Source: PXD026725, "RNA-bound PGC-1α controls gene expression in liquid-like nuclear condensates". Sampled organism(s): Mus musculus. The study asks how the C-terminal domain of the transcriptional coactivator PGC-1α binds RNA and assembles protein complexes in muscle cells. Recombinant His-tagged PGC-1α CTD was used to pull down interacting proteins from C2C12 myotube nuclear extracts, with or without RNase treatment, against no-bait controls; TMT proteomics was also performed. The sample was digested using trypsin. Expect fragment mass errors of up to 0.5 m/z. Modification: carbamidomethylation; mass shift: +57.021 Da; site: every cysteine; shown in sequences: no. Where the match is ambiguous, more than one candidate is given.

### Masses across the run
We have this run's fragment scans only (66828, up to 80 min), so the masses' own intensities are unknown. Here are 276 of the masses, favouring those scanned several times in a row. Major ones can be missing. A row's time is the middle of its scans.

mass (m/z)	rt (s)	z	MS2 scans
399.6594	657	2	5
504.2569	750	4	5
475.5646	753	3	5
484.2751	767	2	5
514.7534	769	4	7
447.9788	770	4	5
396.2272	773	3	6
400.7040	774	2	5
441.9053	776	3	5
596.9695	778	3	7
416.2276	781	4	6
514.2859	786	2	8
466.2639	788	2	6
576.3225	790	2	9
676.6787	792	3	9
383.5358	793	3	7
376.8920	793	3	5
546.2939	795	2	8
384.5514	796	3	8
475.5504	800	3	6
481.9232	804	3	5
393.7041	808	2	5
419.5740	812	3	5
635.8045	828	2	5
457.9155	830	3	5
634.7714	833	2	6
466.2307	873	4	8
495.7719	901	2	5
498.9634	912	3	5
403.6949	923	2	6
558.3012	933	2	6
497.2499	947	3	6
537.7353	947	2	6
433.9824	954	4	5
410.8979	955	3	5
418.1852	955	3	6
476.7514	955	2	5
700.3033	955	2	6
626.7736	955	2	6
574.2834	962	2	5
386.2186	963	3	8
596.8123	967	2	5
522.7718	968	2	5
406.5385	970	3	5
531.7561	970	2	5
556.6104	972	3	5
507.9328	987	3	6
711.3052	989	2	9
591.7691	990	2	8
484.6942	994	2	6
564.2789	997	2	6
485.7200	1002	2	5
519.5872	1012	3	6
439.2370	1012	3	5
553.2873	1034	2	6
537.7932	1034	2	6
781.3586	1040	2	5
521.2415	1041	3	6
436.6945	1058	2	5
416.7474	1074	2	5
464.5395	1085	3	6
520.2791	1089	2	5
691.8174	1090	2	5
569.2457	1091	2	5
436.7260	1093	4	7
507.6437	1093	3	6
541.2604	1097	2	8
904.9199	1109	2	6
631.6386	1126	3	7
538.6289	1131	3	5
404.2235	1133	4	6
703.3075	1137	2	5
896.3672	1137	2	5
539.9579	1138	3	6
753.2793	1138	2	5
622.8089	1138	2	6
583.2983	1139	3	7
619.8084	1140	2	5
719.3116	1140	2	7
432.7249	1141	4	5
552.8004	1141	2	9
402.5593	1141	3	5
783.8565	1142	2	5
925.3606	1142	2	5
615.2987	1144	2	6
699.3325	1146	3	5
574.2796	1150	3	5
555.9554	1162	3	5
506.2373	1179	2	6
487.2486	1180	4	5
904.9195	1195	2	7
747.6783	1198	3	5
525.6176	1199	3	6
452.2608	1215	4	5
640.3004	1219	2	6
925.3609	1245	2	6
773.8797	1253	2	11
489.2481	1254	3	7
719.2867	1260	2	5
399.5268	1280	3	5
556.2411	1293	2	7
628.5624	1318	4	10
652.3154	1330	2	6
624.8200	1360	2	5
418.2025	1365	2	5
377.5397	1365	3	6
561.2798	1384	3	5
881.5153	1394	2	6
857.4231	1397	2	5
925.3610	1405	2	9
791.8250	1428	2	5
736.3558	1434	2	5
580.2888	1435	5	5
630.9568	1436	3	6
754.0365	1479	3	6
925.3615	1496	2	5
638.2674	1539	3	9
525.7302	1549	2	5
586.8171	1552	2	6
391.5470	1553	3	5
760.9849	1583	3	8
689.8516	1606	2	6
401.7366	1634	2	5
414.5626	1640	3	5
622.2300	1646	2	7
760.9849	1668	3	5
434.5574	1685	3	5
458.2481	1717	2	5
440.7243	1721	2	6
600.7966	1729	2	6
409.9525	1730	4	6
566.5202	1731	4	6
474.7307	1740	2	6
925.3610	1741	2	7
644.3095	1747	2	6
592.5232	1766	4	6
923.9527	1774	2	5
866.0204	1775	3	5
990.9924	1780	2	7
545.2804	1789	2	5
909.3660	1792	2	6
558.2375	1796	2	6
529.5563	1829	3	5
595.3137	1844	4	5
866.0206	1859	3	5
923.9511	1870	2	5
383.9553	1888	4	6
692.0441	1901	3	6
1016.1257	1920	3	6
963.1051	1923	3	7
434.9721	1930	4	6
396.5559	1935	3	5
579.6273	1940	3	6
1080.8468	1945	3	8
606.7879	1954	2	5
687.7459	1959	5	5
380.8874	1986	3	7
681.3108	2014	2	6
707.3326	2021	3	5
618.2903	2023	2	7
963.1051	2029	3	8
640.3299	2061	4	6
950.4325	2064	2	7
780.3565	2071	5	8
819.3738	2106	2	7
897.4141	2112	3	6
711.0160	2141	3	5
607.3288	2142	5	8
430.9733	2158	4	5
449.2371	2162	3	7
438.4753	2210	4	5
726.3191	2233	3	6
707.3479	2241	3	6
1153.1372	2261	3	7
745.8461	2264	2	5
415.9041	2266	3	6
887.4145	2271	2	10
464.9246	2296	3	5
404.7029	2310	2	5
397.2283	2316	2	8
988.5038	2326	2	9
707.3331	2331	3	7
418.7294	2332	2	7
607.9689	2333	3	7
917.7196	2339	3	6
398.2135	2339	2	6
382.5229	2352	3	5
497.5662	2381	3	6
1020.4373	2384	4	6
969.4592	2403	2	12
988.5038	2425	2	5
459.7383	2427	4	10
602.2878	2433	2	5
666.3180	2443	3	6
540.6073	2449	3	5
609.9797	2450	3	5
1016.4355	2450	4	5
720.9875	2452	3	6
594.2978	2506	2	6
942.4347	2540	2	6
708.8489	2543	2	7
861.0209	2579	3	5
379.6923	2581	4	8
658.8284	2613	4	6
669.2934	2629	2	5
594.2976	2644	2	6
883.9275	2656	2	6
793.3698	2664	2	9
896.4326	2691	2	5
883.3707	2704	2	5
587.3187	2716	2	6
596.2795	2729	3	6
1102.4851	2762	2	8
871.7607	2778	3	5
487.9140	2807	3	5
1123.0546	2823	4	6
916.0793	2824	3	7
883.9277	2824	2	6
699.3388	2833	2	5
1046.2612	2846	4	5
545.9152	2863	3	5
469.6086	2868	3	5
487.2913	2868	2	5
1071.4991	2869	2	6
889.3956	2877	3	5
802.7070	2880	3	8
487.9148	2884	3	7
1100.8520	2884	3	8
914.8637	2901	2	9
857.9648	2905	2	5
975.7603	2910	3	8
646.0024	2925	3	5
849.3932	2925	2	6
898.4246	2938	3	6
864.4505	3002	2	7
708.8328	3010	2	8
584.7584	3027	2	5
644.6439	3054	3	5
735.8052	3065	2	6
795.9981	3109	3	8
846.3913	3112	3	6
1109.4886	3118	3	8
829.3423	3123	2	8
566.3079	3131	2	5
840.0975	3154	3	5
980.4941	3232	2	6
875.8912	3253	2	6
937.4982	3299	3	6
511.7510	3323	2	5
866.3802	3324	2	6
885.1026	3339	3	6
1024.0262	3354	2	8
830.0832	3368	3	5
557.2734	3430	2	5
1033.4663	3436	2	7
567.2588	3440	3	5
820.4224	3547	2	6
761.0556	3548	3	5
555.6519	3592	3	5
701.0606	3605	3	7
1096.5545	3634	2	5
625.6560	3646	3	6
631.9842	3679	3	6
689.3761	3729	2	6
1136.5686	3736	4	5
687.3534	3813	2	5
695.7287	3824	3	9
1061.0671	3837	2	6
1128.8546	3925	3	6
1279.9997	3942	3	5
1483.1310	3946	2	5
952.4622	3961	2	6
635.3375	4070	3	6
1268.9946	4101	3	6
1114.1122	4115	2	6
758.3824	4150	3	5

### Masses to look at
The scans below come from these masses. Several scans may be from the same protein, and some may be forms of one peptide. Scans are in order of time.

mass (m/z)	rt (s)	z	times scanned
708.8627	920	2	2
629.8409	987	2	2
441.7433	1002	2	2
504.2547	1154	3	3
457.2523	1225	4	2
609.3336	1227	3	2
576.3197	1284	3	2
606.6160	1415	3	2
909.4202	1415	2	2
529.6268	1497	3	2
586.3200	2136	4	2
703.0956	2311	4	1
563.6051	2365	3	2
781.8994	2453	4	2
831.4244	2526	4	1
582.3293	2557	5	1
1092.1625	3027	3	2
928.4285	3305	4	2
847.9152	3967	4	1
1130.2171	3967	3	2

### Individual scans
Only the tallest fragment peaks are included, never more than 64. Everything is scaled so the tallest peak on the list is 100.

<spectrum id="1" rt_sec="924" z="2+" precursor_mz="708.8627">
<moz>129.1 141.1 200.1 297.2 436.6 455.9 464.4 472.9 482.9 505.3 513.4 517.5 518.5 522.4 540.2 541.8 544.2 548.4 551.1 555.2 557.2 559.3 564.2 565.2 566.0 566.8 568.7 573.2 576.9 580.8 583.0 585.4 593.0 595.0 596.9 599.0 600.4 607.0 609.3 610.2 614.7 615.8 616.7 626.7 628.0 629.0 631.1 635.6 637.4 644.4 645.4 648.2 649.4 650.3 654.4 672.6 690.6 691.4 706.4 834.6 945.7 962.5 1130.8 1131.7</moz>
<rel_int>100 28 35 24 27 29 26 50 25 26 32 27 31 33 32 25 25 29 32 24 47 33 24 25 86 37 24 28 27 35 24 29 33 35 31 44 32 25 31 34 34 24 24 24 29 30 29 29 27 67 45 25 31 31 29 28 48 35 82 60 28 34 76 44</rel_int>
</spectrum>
Assignment: GAASPAQKGTSNATR (0.99)
Protein: Microtubule-associated protein tau (Mapt, P10637)
Matched peaks: b2 (129.1); b3 (200.1); y10^2 (517.5); y5 (548.4); y11^2 (566.0); y12^2 (609.3); y6 (649.4); y7 (706.4); y8 (834.6); y9 (962.5); y11 (1130.8); y11 13C (1131.7)

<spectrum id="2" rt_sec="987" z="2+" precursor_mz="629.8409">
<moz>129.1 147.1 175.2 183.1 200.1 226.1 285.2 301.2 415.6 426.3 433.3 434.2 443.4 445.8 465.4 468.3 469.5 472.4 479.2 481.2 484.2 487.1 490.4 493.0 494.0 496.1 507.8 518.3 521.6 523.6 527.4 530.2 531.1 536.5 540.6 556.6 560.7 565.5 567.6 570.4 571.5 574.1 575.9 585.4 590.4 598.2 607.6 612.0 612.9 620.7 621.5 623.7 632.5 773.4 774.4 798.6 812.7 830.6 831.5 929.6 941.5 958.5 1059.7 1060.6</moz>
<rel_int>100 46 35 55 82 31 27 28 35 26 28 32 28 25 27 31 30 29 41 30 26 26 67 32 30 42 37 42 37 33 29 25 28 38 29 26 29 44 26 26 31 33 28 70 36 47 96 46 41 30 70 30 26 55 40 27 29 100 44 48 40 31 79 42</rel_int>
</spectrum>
Assignment: AQTQGPSVGKGTK (0.99)
Protein: Microtubule-associated protein tau (Mapt, P10637)
Matched peaks: y1 (147.1); b2-17 (183.1); b2 (200.1); b3 (301.2); y4 (433.3); y5-18 (472.4); y5 (490.4); y11^2 (530.2); precursor-18^2 (620.7); y8 (773.4); y9 (830.6); y9 13C (831.5); y10 (958.5); y11 (1059.7); y11 13C (1060.6)

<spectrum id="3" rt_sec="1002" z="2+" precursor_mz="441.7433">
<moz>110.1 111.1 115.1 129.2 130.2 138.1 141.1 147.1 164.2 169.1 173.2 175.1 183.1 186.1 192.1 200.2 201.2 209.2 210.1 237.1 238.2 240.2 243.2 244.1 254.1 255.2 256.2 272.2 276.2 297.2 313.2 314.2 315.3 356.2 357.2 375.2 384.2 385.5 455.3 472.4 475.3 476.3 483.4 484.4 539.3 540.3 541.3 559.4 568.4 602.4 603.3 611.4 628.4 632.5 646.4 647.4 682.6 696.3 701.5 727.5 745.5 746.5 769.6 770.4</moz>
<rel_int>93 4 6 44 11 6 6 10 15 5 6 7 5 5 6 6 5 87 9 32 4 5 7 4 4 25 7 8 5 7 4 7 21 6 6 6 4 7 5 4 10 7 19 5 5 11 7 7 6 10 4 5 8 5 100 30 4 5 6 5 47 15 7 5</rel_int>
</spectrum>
Assignment: HVSSVTPR (0.99)
Protein: Microtubule-associated protein tau (Mapt, P10637)
Matched peaks: y1 (175.1); a2 (209.2); b2 (237.1); y2-17 (255.2); y2 (272.2); y3-17 (356.2); y4-17 (455.3); y4 (472.4); y5 (559.4); b6 (611.4); y6-18 (628.4); y6 (646.4); y6 13C (647.4); y7-18 (727.5); y7 (745.5); y7 13C (746.5)

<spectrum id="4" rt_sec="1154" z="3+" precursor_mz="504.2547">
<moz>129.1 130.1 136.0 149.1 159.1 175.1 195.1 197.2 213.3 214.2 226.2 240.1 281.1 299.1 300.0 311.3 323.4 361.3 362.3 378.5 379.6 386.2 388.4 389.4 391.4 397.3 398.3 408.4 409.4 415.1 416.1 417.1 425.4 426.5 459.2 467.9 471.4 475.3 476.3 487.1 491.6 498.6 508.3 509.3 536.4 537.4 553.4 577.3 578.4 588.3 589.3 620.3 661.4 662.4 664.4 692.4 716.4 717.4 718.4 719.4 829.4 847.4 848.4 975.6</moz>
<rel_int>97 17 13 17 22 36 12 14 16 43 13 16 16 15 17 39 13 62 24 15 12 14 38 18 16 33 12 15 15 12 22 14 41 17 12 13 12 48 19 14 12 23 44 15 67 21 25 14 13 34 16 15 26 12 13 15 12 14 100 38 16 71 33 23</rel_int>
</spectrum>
Assignment: RGPPQKEGWGQDR (0.99)
Protein: Microtubule-associated protein tau (Mapt, P10637)
Matched peaks: a1 (129.1); imm W (159.1); y1 (175.1); b2-17 (197.2); b2 (214.2); b3 (311.3); b7-18^2 (388.4); b7^2 (397.3); b4 (408.4); y4 (475.3); y4 13C (476.3); precursor-18^3 (498.6); b5 (536.4); b5 13C (537.4); y5 (661.4); y5 13C (662.4); b6 (664.4); y6 (718.4); y6 13C (719.4); y7-18 (829.4); y7 (847.4); y7 13C (848.4); y8 (975.6)

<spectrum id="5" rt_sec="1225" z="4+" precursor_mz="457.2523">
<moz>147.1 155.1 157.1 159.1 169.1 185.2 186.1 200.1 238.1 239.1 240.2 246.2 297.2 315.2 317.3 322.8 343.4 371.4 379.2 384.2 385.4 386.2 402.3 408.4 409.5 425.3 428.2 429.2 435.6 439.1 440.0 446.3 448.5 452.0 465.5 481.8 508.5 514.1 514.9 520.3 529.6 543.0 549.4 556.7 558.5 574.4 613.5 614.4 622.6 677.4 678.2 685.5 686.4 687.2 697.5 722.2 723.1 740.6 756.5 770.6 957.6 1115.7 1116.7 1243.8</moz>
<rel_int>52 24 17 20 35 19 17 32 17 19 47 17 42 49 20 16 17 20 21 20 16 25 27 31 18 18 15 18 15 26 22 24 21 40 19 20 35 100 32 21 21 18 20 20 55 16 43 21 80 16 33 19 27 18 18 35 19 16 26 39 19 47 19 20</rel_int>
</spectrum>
Compared with scan 1, the neutral mass is about 409.27 Da heavier. Recurring here: that scan's b3. Moved by the same mass, divided by the ion's charge: that scan's y5 to 957.6 (y9 here), y7 to 1115.7 (y11 here), y8 to 1243.8 (y12 here), y10^2 to 722.2 (y14^2 here), y11^2 to 770.6 (y15^2 here).
Assignment: GAASPAQKGTSNATRIPAK (0.99)
Protein: Microtubule-associated protein tau (Mapt, P10637)
Matched peaks: y1 (147.1); b3 (200.1); y3-18 (297.2); y3 (315.2); y6^2 (343.4); b5 (384.2); y4 (428.2); y14^3 (481.8); y15^3 (514.1); y16^3 (543.0); y11-18^2 (549.4); y11^2 (558.5); y12^2 (622.6); y6 (685.5); y13^2 (686.4); y14^2 (722.2); y7 (756.5); y15^2 (770.6); y9 (957.6); y11 (1115.7); y11 13C (1116.7); y12 (1243.8)

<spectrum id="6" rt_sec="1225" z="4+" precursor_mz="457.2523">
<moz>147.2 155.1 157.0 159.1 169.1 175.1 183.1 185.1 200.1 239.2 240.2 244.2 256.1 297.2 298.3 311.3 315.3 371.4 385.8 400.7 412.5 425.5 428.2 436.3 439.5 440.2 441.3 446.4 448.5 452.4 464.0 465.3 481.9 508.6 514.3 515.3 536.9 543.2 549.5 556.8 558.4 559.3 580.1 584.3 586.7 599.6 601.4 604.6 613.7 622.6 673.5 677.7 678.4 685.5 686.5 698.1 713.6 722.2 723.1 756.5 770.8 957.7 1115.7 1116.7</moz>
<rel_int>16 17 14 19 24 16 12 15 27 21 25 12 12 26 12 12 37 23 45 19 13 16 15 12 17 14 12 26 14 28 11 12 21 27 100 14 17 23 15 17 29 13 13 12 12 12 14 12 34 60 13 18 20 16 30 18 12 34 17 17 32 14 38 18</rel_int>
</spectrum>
The same precursor as scan 5 and at about the same time. Recurring here: that scan's y11^2, y12^2, y13^2, y14^2, y14^3, y15^2, y15^3 and y16^3.
Assignment: GAASPAQKGTSNATRIPAK (0.99)
Protein: Microtubule-associated protein tau (Mapt, P10637)
Matched peaks: y1 (147.2); b3 (200.1); y3-18 (297.2); y3 (315.3); y4 (428.2); y14^3 (481.9); y15^3 (514.3); y16^3 (543.2); y11^2 (558.4); y5 (584.3); y12^2 (622.6); y6 (685.5); y13^2 (686.5); y14^2 (722.2); y7 (756.5); y15^2 (770.8); y9 (957.7); y11 (1115.7); y11 13C (1116.7)

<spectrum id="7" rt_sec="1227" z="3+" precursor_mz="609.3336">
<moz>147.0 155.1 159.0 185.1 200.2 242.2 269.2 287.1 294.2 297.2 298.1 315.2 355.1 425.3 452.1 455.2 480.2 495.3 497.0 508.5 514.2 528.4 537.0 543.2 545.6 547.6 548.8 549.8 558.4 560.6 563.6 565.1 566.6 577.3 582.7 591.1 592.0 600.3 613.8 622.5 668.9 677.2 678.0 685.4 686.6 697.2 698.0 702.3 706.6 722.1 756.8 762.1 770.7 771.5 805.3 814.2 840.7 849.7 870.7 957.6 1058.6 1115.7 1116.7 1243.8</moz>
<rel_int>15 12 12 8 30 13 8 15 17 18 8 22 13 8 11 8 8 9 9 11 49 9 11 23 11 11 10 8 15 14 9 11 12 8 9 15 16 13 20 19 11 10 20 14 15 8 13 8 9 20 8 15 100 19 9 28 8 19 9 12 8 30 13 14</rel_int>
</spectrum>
The same neutral mass as scan 5, at another charge and at about the same time. Recurring here: that scan's y11^2, y12, y12^2, y13^2, y14^2, y15^2, y15^3 and y16^3.
Assignment: GAASPAQKGTSNATRIPAK (0.99)
Protein: Microtubule-associated protein tau (Mapt, P10637)
Matched peaks: y1 (147.0); b3 or y2-18 (200.2); b4-18 (269.2); b4 (287.1); y3-18 (297.2); y3 (315.2); b6 (455.2); y15^3 (514.2); y16^3 (543.2); y11^2 (558.4); y12^2 (622.5); y6 (685.4); y13^2 (686.6); y14^2 (722.1); y15^2 (770.7); y16^2 (814.2); y17^2 (849.7); y8 (870.7); y9 (957.6); y10 (1058.6); y11 (1115.7); y11 13C (1116.7); y12 (1243.8)

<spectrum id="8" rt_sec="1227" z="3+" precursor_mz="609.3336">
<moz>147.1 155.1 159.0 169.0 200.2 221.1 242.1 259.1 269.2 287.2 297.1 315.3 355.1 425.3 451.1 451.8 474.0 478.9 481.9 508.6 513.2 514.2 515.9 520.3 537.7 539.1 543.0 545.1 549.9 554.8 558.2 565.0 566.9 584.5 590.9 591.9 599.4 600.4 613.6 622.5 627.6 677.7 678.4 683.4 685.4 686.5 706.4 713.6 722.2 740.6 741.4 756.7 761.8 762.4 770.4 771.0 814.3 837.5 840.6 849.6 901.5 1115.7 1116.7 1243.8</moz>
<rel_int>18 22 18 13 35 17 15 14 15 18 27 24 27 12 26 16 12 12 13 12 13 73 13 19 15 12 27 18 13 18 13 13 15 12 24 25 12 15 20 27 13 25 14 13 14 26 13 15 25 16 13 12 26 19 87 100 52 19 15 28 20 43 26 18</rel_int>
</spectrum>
Same precursor as scan 7 and at about the same time. Recurring here: scan 7's y12, y12^2, y13^2, y14^2, y15^2, y15^3, y16^2 and y17^2.
Assignment: GAASPAQKGTSNATRIPAK (0.99)
Protein: Microtubule-associated protein tau (Mapt, P10637)
Matched peaks: y1 (147.1); b3 (200.2); b4-18 (269.2); b4 (287.2); y3-18 (297.1); y3 (315.3); b11^2 (478.9); y14^3 (481.9); y15^3 (514.2); y17^3 (566.9); y5 (584.5); y12^2 (622.5); a8 (683.4); y6 (685.4); y13^2 (686.5); y14^2 (722.2); b16^2 or y7 (756.7); y15^2 (770.4); y16^2 (814.3); b18^2 or y17-18^2 (840.6); y17^2 (849.6); y11 (1115.7); y11 13C (1116.7); y12 (1243.8)

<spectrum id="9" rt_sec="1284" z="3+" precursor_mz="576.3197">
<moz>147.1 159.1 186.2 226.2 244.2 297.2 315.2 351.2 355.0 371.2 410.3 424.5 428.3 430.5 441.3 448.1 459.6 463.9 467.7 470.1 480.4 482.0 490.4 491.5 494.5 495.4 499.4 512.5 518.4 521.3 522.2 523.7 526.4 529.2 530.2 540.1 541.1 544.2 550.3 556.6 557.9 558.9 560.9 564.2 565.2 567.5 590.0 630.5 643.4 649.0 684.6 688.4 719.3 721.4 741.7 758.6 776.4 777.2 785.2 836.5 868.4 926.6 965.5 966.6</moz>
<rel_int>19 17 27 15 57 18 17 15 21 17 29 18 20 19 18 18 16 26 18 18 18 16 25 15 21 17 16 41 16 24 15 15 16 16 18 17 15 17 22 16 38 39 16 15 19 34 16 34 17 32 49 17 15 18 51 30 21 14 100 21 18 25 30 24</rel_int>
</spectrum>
Assignment: GTSNATRIPAKTTPSPK (0.99)
Protein: Microtubule-associated protein tau (Mapt, P10637)
Matched peaks: y1 (147.1); b2 (159.1); y2-18 (226.2); y2 (244.2); y4-18 (410.3); y4 (428.3); y9^2 (463.9); y5 (529.2); y6 (630.5); y12^2 (649.0); y13^2 (684.6); b7 (688.4); y14^2 (741.7); y7 (758.6); y15^2 (785.2); y9 (926.6)

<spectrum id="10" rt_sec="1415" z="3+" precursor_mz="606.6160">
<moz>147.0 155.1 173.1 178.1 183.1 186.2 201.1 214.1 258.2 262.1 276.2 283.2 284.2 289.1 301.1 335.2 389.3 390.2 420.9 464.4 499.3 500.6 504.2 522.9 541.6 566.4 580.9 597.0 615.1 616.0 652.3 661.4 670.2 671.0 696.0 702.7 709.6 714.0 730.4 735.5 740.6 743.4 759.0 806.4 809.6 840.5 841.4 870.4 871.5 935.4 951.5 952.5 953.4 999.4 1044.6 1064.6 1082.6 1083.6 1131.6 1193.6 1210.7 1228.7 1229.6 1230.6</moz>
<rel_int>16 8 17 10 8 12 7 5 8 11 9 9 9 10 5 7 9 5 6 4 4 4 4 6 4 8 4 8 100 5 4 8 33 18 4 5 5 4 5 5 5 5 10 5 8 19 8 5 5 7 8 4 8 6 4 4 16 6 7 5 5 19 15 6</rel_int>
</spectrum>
Assignment: EATCQPSGTRPEDIEK (0.99)
Protein: Microtubule-associated protein tau (Mapt, P10637)
Matched peaks: y1 (147.0); a2 (173.1); b2-18 (183.1); b2 (201.1); y2-18 (258.2); y2 (276.2); y3 (389.3); y4 (504.2); y9^2 (522.9); y10^2 (566.4); y11^2 (615.1); b6-17 or y12-18^2 (670.2); y6 (730.4); y13^2 (759.0); y14^2 (809.6); y9 (1044.6); y10 (1131.6); y11 (1228.7); y11 13C (1229.6)

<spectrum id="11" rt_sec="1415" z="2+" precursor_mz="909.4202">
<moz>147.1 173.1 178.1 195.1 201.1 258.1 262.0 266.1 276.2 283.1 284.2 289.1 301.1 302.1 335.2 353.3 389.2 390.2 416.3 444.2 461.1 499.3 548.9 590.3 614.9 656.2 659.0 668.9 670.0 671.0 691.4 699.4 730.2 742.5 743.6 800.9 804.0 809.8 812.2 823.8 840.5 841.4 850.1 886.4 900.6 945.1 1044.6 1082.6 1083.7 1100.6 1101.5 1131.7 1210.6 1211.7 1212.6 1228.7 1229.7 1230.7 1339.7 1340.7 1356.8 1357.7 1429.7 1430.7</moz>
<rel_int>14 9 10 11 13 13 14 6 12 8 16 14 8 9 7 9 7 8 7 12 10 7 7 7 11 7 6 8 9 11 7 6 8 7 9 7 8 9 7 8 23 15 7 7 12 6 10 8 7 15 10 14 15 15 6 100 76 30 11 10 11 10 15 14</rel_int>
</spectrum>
The same neutral mass as scan 10, at another charge and at about the same time. The peaks in common include scan 10's y2, y3, y6, y9, y10, y11, y11^2 and y14^2.
Assignment: EATCQPSGTRPEDIEK (0.99)
Protein: Microtubule-associated protein tau (Mapt, P10637)
Matched peaks: y1 (147.1); a2 (173.1); b2 (201.1); y2 (276.2); b3-18 (284.2); b3 (302.1); y3 (389.2); b4-18 (444.2); b5 (590.3); y11^2 (614.9); y6 (730.2); y14^2 (809.8); y7 (886.4); precursor-18^2 (900.6); y9 (1044.6); y10 (1131.7); y11-18 (1210.6); y11 (1228.7); y11 13C (1229.7); y12-17 (1339.7); y12-17 13C (1340.7); y12 (1356.8); y12 13C (1357.7); b13 (1429.7); b13 13C (1430.7)

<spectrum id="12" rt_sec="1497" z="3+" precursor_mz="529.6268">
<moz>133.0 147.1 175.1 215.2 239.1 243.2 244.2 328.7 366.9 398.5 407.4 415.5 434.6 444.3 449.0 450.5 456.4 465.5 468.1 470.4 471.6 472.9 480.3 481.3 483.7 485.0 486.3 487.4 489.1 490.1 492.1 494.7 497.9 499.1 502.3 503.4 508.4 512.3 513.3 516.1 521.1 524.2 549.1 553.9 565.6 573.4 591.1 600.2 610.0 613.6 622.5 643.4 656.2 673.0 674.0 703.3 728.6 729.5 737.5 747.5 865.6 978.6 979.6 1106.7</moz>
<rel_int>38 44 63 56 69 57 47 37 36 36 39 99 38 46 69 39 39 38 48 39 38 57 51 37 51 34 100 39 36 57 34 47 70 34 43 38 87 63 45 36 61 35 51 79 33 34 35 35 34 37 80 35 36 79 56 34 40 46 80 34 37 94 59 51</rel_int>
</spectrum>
Assignment: IETHKLTFRENAK (0.99)
Protein: Microtubule-associated protein tau (Mapt, P10637)
Matched peaks: y1 (147.1); a2 (215.2); b2 (243.2); y8^2 (490.1); y9^2 (553.9); y10^2 (622.5); y11^2 (673.0); y12^2 (737.5); y7 (865.6); y8 (978.6); y8 13C (979.6); y9 (1106.7)

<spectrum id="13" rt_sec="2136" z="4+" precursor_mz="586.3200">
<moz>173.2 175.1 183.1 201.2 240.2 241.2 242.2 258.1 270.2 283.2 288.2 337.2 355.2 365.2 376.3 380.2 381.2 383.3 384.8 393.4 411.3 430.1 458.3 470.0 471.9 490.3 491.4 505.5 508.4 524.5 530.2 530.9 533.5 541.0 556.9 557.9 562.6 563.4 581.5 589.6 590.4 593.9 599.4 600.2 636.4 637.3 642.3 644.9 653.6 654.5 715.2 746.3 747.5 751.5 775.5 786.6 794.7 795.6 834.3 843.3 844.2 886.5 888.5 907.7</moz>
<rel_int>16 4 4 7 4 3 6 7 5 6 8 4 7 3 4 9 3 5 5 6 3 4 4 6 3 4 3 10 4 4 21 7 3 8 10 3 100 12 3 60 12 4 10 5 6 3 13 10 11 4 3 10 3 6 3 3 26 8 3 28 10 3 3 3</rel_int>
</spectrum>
Assignment: EASLQEPPGKQPAAGLPGRPVSR (0.99)
Protein: Microtubule-associated protein tau (Mapt, P10637)
Matched peaks: a2 (173.2); y1 (175.1); b2-18 (183.1); b2 (201.2); b3 (288.2); y4 (458.3); y10^2 (505.5); y16^3 (530.2); y11^2 (541.0); y17^3 (562.6); y12^2 (589.6); y13^2 (653.6); y15^2 (746.3); y16^2 (794.7); y17^2 (843.3); y18^2 (907.7)

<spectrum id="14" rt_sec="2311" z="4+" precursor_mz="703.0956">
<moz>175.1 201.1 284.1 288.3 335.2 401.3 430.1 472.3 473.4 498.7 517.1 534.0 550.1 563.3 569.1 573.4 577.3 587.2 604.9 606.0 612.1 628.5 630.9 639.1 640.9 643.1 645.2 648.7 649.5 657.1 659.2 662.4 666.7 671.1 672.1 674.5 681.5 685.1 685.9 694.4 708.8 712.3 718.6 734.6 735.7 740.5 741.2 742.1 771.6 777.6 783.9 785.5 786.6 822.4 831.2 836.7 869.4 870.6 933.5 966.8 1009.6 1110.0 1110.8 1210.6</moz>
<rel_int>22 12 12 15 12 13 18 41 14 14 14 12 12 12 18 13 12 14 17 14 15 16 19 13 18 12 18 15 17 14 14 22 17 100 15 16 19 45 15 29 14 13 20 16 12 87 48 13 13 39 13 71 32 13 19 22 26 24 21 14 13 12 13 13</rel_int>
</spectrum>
Assignment: EATCQPSGTRPEDIEKSHPASELLR via the M+1 peak (0.90)
Protein: Microtubule-associated protein tau (Mapt, P10637)
Matched peaks: y1 (175.1); b2 (201.1); b3-18 (284.1); y2 (288.3); y3 (401.3); y20^3 (740.5); y7 (785.5); y7 13C (786.6); b15^2 or y22^3 (836.7); y9 (1009.6); y20^2 (1110.0)

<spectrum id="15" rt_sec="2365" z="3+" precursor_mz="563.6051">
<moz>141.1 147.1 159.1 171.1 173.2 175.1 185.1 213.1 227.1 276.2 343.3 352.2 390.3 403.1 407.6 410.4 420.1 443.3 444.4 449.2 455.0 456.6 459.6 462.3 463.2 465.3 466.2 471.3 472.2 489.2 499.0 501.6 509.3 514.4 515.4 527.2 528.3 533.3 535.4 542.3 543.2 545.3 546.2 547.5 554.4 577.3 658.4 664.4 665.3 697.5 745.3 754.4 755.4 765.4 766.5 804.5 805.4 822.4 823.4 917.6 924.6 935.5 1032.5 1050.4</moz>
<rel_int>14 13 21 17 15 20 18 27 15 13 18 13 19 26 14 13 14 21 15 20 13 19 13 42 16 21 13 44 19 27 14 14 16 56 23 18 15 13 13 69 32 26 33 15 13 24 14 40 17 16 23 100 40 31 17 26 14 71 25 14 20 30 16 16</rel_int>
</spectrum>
Assignment: REGQAPDLGTSDWTR (0.99)
Protein: Microtubule-associated protein tau (Mapt, P10637)
Matched peaks: imm W (159.1); y1 (175.1); y2 (276.2); b3 (343.3); a4 (443.3); y3 (462.3); y3 13C (463.2); b4 (471.3); b4 13C (472.2); a5 (514.4); b5 (542.3); b5 13C (543.2); y4 (577.3); y5 (664.4); y5 13C (665.3); b7 (754.4); b7 13C (755.4); y6 (765.4); y6 13C (766.5); y7-18 (804.5); y7-18 13C (805.4); y7 (822.4); y7 13C (823.4); b9 (924.6); y8 (935.5)

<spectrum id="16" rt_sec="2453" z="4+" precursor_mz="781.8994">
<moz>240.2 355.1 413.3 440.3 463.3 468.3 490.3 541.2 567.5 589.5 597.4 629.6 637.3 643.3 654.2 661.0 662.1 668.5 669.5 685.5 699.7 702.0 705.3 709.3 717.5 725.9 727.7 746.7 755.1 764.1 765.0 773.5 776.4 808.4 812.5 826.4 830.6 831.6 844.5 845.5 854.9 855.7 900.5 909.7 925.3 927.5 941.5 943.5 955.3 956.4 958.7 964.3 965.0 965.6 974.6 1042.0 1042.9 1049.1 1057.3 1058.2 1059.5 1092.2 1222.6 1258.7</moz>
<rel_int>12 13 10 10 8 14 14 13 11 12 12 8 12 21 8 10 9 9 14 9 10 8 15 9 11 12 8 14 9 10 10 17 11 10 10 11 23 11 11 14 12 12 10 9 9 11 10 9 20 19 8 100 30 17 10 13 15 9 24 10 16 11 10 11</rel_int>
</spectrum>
Against scan 2, the neutral mass is about 1865.90 Da heavier. Shared peaks include scan 2's y5, y8, y9, y10 and y11.
Assignment: EQDLEGATVVGVPGEEQKAQTQGPSVGKGTK (0.90)
Protein: Microtubule-associated protein tau (Mapt, P10637)
Matched peaks: b2-18 (240.2); b4-18 (468.3); y5 (490.3); y6 (589.5); b5-18 (597.4); y19^3 (643.3); y8 (773.5); b8-18 (826.4); y9 (830.6); y9 13C (831.6); b8 (844.5); b9 (943.5); y10 (958.7); y19^2 (964.3); y11 (1059.5); y13 (1258.7)

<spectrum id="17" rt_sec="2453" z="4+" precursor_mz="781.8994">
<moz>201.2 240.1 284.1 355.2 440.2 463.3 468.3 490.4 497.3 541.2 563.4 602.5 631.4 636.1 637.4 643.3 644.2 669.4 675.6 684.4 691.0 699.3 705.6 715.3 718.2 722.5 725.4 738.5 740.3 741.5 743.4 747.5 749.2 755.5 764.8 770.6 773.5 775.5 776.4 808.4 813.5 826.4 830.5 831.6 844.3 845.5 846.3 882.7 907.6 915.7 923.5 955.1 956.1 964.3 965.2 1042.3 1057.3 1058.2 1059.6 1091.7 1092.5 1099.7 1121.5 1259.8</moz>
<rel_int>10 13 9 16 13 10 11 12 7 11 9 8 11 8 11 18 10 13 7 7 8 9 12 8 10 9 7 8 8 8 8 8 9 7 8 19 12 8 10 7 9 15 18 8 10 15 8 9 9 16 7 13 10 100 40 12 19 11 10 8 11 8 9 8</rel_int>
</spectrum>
Same precursor as scan 16 and at about the same time. Shared peaks include that scan's b8, y5, y8, y9, y11, y19^2 and y19^3.
Assignment: EQDLEGATVVGVPGEEQKAQTQGPSVGKGTK (0.90)
Protein: Microtubule-associated protein tau (Mapt, P10637)
Matched peaks: b2-18 (240.1); b3-18 (355.2); b4-18 (468.3); y5 (490.4); y19^3 (643.3); a7 (715.3); b7-18 (725.4); b15^2 (741.5); b7 (743.4); y8 (773.5); y9-17 or y16-18^2 (813.5); b8-18 (826.4); y9 (830.5); y9 13C (831.6); b8 (844.3); y18^2 (915.7); y19-18^2 (955.1); y19^2 (964.3); y21^2 or b10 (1042.3); y11 (1059.6); y22^2 (1091.7); b11 (1099.7); b25-18^2 (1259.8)

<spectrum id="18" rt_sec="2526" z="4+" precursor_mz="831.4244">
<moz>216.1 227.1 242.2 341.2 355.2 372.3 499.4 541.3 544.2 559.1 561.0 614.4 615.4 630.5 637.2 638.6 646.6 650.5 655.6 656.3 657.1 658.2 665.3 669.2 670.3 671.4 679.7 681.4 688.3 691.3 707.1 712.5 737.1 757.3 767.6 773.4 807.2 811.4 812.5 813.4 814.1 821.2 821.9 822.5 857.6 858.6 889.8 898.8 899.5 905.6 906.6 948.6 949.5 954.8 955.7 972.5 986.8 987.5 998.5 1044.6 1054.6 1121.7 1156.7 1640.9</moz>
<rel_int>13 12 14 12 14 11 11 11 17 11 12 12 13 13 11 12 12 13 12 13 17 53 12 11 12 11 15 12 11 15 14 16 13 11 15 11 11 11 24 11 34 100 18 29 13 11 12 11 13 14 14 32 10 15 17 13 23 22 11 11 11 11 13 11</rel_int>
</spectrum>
Assignment: ASTPKEQDLEGATVVGVPGEEQKAQTQGPSVGK (0.90)
Protein: Microtubule-associated protein tau (Mapt, P10637)
Matched peaks: b3-18 (242.2); y6 (544.2); b6 or b12^2 (614.4); y13^2 (679.7); y8 (773.4); y16^2 (821.2); b8 (857.6); y19^2 (948.6); y10 (972.5); b11 (1156.7); y16 (1640.9)

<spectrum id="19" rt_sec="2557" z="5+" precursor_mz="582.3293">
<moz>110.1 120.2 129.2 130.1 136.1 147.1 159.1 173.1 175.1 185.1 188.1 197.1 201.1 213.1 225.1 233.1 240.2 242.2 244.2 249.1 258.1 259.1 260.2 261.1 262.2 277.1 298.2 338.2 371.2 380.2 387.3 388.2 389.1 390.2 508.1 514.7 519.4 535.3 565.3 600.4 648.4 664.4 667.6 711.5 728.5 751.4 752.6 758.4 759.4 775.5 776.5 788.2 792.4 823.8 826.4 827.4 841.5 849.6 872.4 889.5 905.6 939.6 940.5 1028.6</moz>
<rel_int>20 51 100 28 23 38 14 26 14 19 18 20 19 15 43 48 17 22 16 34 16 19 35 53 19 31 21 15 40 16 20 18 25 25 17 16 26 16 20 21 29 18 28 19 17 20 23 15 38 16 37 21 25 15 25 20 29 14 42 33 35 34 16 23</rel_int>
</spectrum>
Against scan 13, the neutral mass is about 565.36 Da heavier. The peaks in common include scan 13's b2. Shifted by that mass, divided by the ion's charge: that scan's y11^2 to 823.8 (y16^2 here), y12^2 to 872.4 (y17^2 here), y15^2 to 1028.6 (y20^2 here).
Assignment: EASLQEPPGKQPAAGLPGRPVSRVPQLK (0.99)
Protein: Microtubule-associated protein tau (Mapt, P10637)
Matched peaks: y1-18 (129.2); y1 (147.1); a2 (173.1); b2 (201.1); y2-18 (242.2); y2 (260.2); y3-17 or y6^2 (371.2); b10^2 (519.4); b13^2 or y12^2 (667.6); y14^2 (752.6); y15^2 or b16^2 (788.2); y16^2 (823.8); y17^2 (872.4); y20^2 (1028.6)

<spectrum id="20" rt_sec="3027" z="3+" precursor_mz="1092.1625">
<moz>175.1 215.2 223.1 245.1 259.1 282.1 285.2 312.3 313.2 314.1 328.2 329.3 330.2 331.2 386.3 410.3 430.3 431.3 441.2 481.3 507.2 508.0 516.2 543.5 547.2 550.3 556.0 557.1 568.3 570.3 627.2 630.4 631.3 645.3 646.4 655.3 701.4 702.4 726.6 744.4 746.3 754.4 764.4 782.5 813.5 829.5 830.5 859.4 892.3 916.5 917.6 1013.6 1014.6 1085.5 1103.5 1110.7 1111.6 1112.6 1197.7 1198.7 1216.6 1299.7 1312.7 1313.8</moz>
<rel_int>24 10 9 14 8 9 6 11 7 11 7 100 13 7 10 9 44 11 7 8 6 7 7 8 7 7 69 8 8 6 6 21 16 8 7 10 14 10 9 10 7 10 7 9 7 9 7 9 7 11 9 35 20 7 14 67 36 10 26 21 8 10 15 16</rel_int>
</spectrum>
Assignment: LGSEEEVDEDLTVDESSQDSPPSQASLTPGR (0.99)
Protein: Microtubule-associated protein tau (Mapt, P10637)
Matched peaks: y1 (175.1); y3-17 (312.3); y3 (329.3); y4 (430.3); y4 13C (431.3); b5 (516.2); y5 (543.5); y11^2 (556.0); b6-18 (627.2); y6 (630.4); b6 (645.3); y7 (701.4); b7 (744.4); y15^2 (764.4); y8 (829.5); b8 (859.4); y9 (916.5); y10 (1013.6); y10 13C (1014.6); b10-18 (1085.5); b10 (1103.5); y11 (1110.7); y11 13C (1111.6); y12 (1197.7); y12 13C (1198.7); b11 (1216.6); b12-18 (1299.7); y13 (1312.7)

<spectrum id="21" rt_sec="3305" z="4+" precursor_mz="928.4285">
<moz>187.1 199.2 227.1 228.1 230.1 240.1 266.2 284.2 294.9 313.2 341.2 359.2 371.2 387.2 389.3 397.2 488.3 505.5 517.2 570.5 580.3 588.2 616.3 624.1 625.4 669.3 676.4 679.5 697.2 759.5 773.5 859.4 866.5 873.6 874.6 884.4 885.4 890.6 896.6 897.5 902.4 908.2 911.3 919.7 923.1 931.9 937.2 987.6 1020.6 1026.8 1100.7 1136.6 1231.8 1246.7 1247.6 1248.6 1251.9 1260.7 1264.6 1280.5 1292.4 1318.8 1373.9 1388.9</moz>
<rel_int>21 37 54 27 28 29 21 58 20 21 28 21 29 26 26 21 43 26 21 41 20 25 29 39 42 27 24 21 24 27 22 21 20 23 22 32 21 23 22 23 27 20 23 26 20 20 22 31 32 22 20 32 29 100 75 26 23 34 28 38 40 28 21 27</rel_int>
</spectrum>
Assignment: VSAETQASQPEGPGTGPM[+15.9949]EEGHEAAPEFTFHVEIK (0.90)
Protein: Microtubule-associated protein tau (Mapt, P10637)
Matched peaks: b2 (187.1); a3 (230.1); b3-18 (240.1); y5^2 (313.2); b4 (387.2); y3 (389.3); y4 (488.3); b6 (616.3); y10^2 (624.1); y5 (625.4); b7-18 (669.3); y13^2 (759.5); y7 (873.6); b9-18 (884.4); b9 (902.4); y26^3 (937.2); y8 (1020.6); y10 (1246.7); y10 13C (1247.6); b13-18 (1264.6); y24^2 (1292.4); y12 (1388.9)

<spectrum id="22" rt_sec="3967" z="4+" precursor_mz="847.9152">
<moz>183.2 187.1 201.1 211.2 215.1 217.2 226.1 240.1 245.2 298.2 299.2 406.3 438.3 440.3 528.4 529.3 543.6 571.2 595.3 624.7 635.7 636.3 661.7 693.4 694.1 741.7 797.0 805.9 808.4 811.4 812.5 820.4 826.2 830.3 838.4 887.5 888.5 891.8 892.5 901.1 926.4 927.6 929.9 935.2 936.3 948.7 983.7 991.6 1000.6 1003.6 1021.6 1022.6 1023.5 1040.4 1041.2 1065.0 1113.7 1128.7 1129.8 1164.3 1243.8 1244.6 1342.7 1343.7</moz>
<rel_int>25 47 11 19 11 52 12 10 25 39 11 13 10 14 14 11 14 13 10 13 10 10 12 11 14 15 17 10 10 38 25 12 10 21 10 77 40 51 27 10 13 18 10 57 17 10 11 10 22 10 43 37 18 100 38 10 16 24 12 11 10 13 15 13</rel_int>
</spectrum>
Assignment: AAPQAGSGSVCGETASVPGLPTEGSVPLPADFFSK (0.60)
Protein: Microtubule-associated protein tau (Mapt, P10637), if the peptide is right
Matched peaks: b3 (240.1); y7^2 (406.3); y4 (528.4); b10-18 (808.4); y7 (811.4); y7 13C (812.5); b10 (826.2); y18^2 (929.9); y9 (1021.6)

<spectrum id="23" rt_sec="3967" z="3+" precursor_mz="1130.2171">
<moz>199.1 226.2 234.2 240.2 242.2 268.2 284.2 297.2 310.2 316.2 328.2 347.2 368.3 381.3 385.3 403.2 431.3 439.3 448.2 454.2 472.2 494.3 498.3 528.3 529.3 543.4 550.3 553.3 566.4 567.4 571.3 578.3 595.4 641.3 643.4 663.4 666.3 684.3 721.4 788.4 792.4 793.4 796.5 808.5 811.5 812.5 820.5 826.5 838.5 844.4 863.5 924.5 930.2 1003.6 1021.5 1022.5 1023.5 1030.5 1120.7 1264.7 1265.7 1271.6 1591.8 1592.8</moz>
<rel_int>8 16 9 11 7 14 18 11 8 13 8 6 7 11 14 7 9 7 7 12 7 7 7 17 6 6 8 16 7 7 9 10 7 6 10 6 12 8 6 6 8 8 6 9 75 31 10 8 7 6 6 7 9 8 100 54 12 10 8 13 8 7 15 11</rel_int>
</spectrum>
Assignment: AAPQAGSGSVCGETASVPGLPTEGSVPLPADFFSK (0.90)
Protein: Microtubule-associated protein tau (Mapt, P10637)
Matched peaks: y2 (234.2); b3 (240.2); b4 (368.3); y3 (381.3); b5 (439.3); y4 (528.3); y4 13C (529.3); b7-17 (566.4); y5 (643.4); y7-18 (793.4); y15^2 (796.5); b10-18 (808.5); y7 (811.5); y7 13C (812.5); b10 (826.5); y8 (924.5); y18^2 (930.2); y9-18 (1003.6); y9 (1021.5); y9 13C (1022.5); y10 (1120.7); y12 (1264.7); y12 13C (1265.7); y15 (1591.8); y15 13C (1592.8)

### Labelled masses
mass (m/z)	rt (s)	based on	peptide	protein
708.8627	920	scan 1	GAASPAQKGTSNATR	Mapt
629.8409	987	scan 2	AQTQGPSVGKGTK	Mapt
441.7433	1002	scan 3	HVSSVTPR	Mapt
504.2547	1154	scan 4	RGPPQKEGWGQDR	Mapt
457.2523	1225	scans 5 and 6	GAASPAQKGTSNATRIPAK	Mapt
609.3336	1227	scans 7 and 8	GAASPAQKGTSNATRIPAK	Mapt
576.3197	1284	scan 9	GTSNATRIPAKTTPSPK	Mapt
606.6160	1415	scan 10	EATCQPSGTRPEDIEK	Mapt
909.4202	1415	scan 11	EATCQPSGTRPEDIEK	Mapt
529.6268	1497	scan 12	IETHKLTFRENAK	Mapt
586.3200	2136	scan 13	EASLQEPPGKQPAAGLPGRPVSR	Mapt
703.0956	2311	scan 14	EATCQPSGTRPEDIEKSHPASELLR via the M+1 peak	Mapt
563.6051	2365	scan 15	REGQAPDLGTSDWTR	Mapt
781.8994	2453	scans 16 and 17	EQDLEGATVVGVPGEEQKAQTQGPSVGKGTK	Mapt
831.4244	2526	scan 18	ASTPKEQDLEGATVVGVPGEEQKAQTQGPSVGK	Mapt
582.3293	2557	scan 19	EASLQEPPGKQPAAGLPGRPVSRVPQLK	Mapt
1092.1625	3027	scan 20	LGSEEEVDEDLTVDESSQDSPPSQASLTPGR	Mapt
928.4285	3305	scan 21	VSAETQASQPEGPGTGPM[+15.9949]EEGHEAAPEFTFHVEIK	Mapt
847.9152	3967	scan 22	AAPQAGSGSVCGETASVPGLPTEGSVPLPADFFSK (uncertain)	Mapt, if the peptide is right
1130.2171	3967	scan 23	AAPQAGSGSVCGETASVPGLPTEGSVPLPADFFSK	Mapt

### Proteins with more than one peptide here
- Scans 1, 2, 3, 4, 5, 6, 7, 8, 9, 10, 11, 12, 13, 14, 15, 16, 17, 18, 19, 20, 21 and 23: 17 peptides of Microtubule-associated protein tau (Mapt, P10637). These scans cover residues 116-130, 148-350, 414-421, 448-472 and 663-675 of its 733 residues. Scan 22 may belong here too.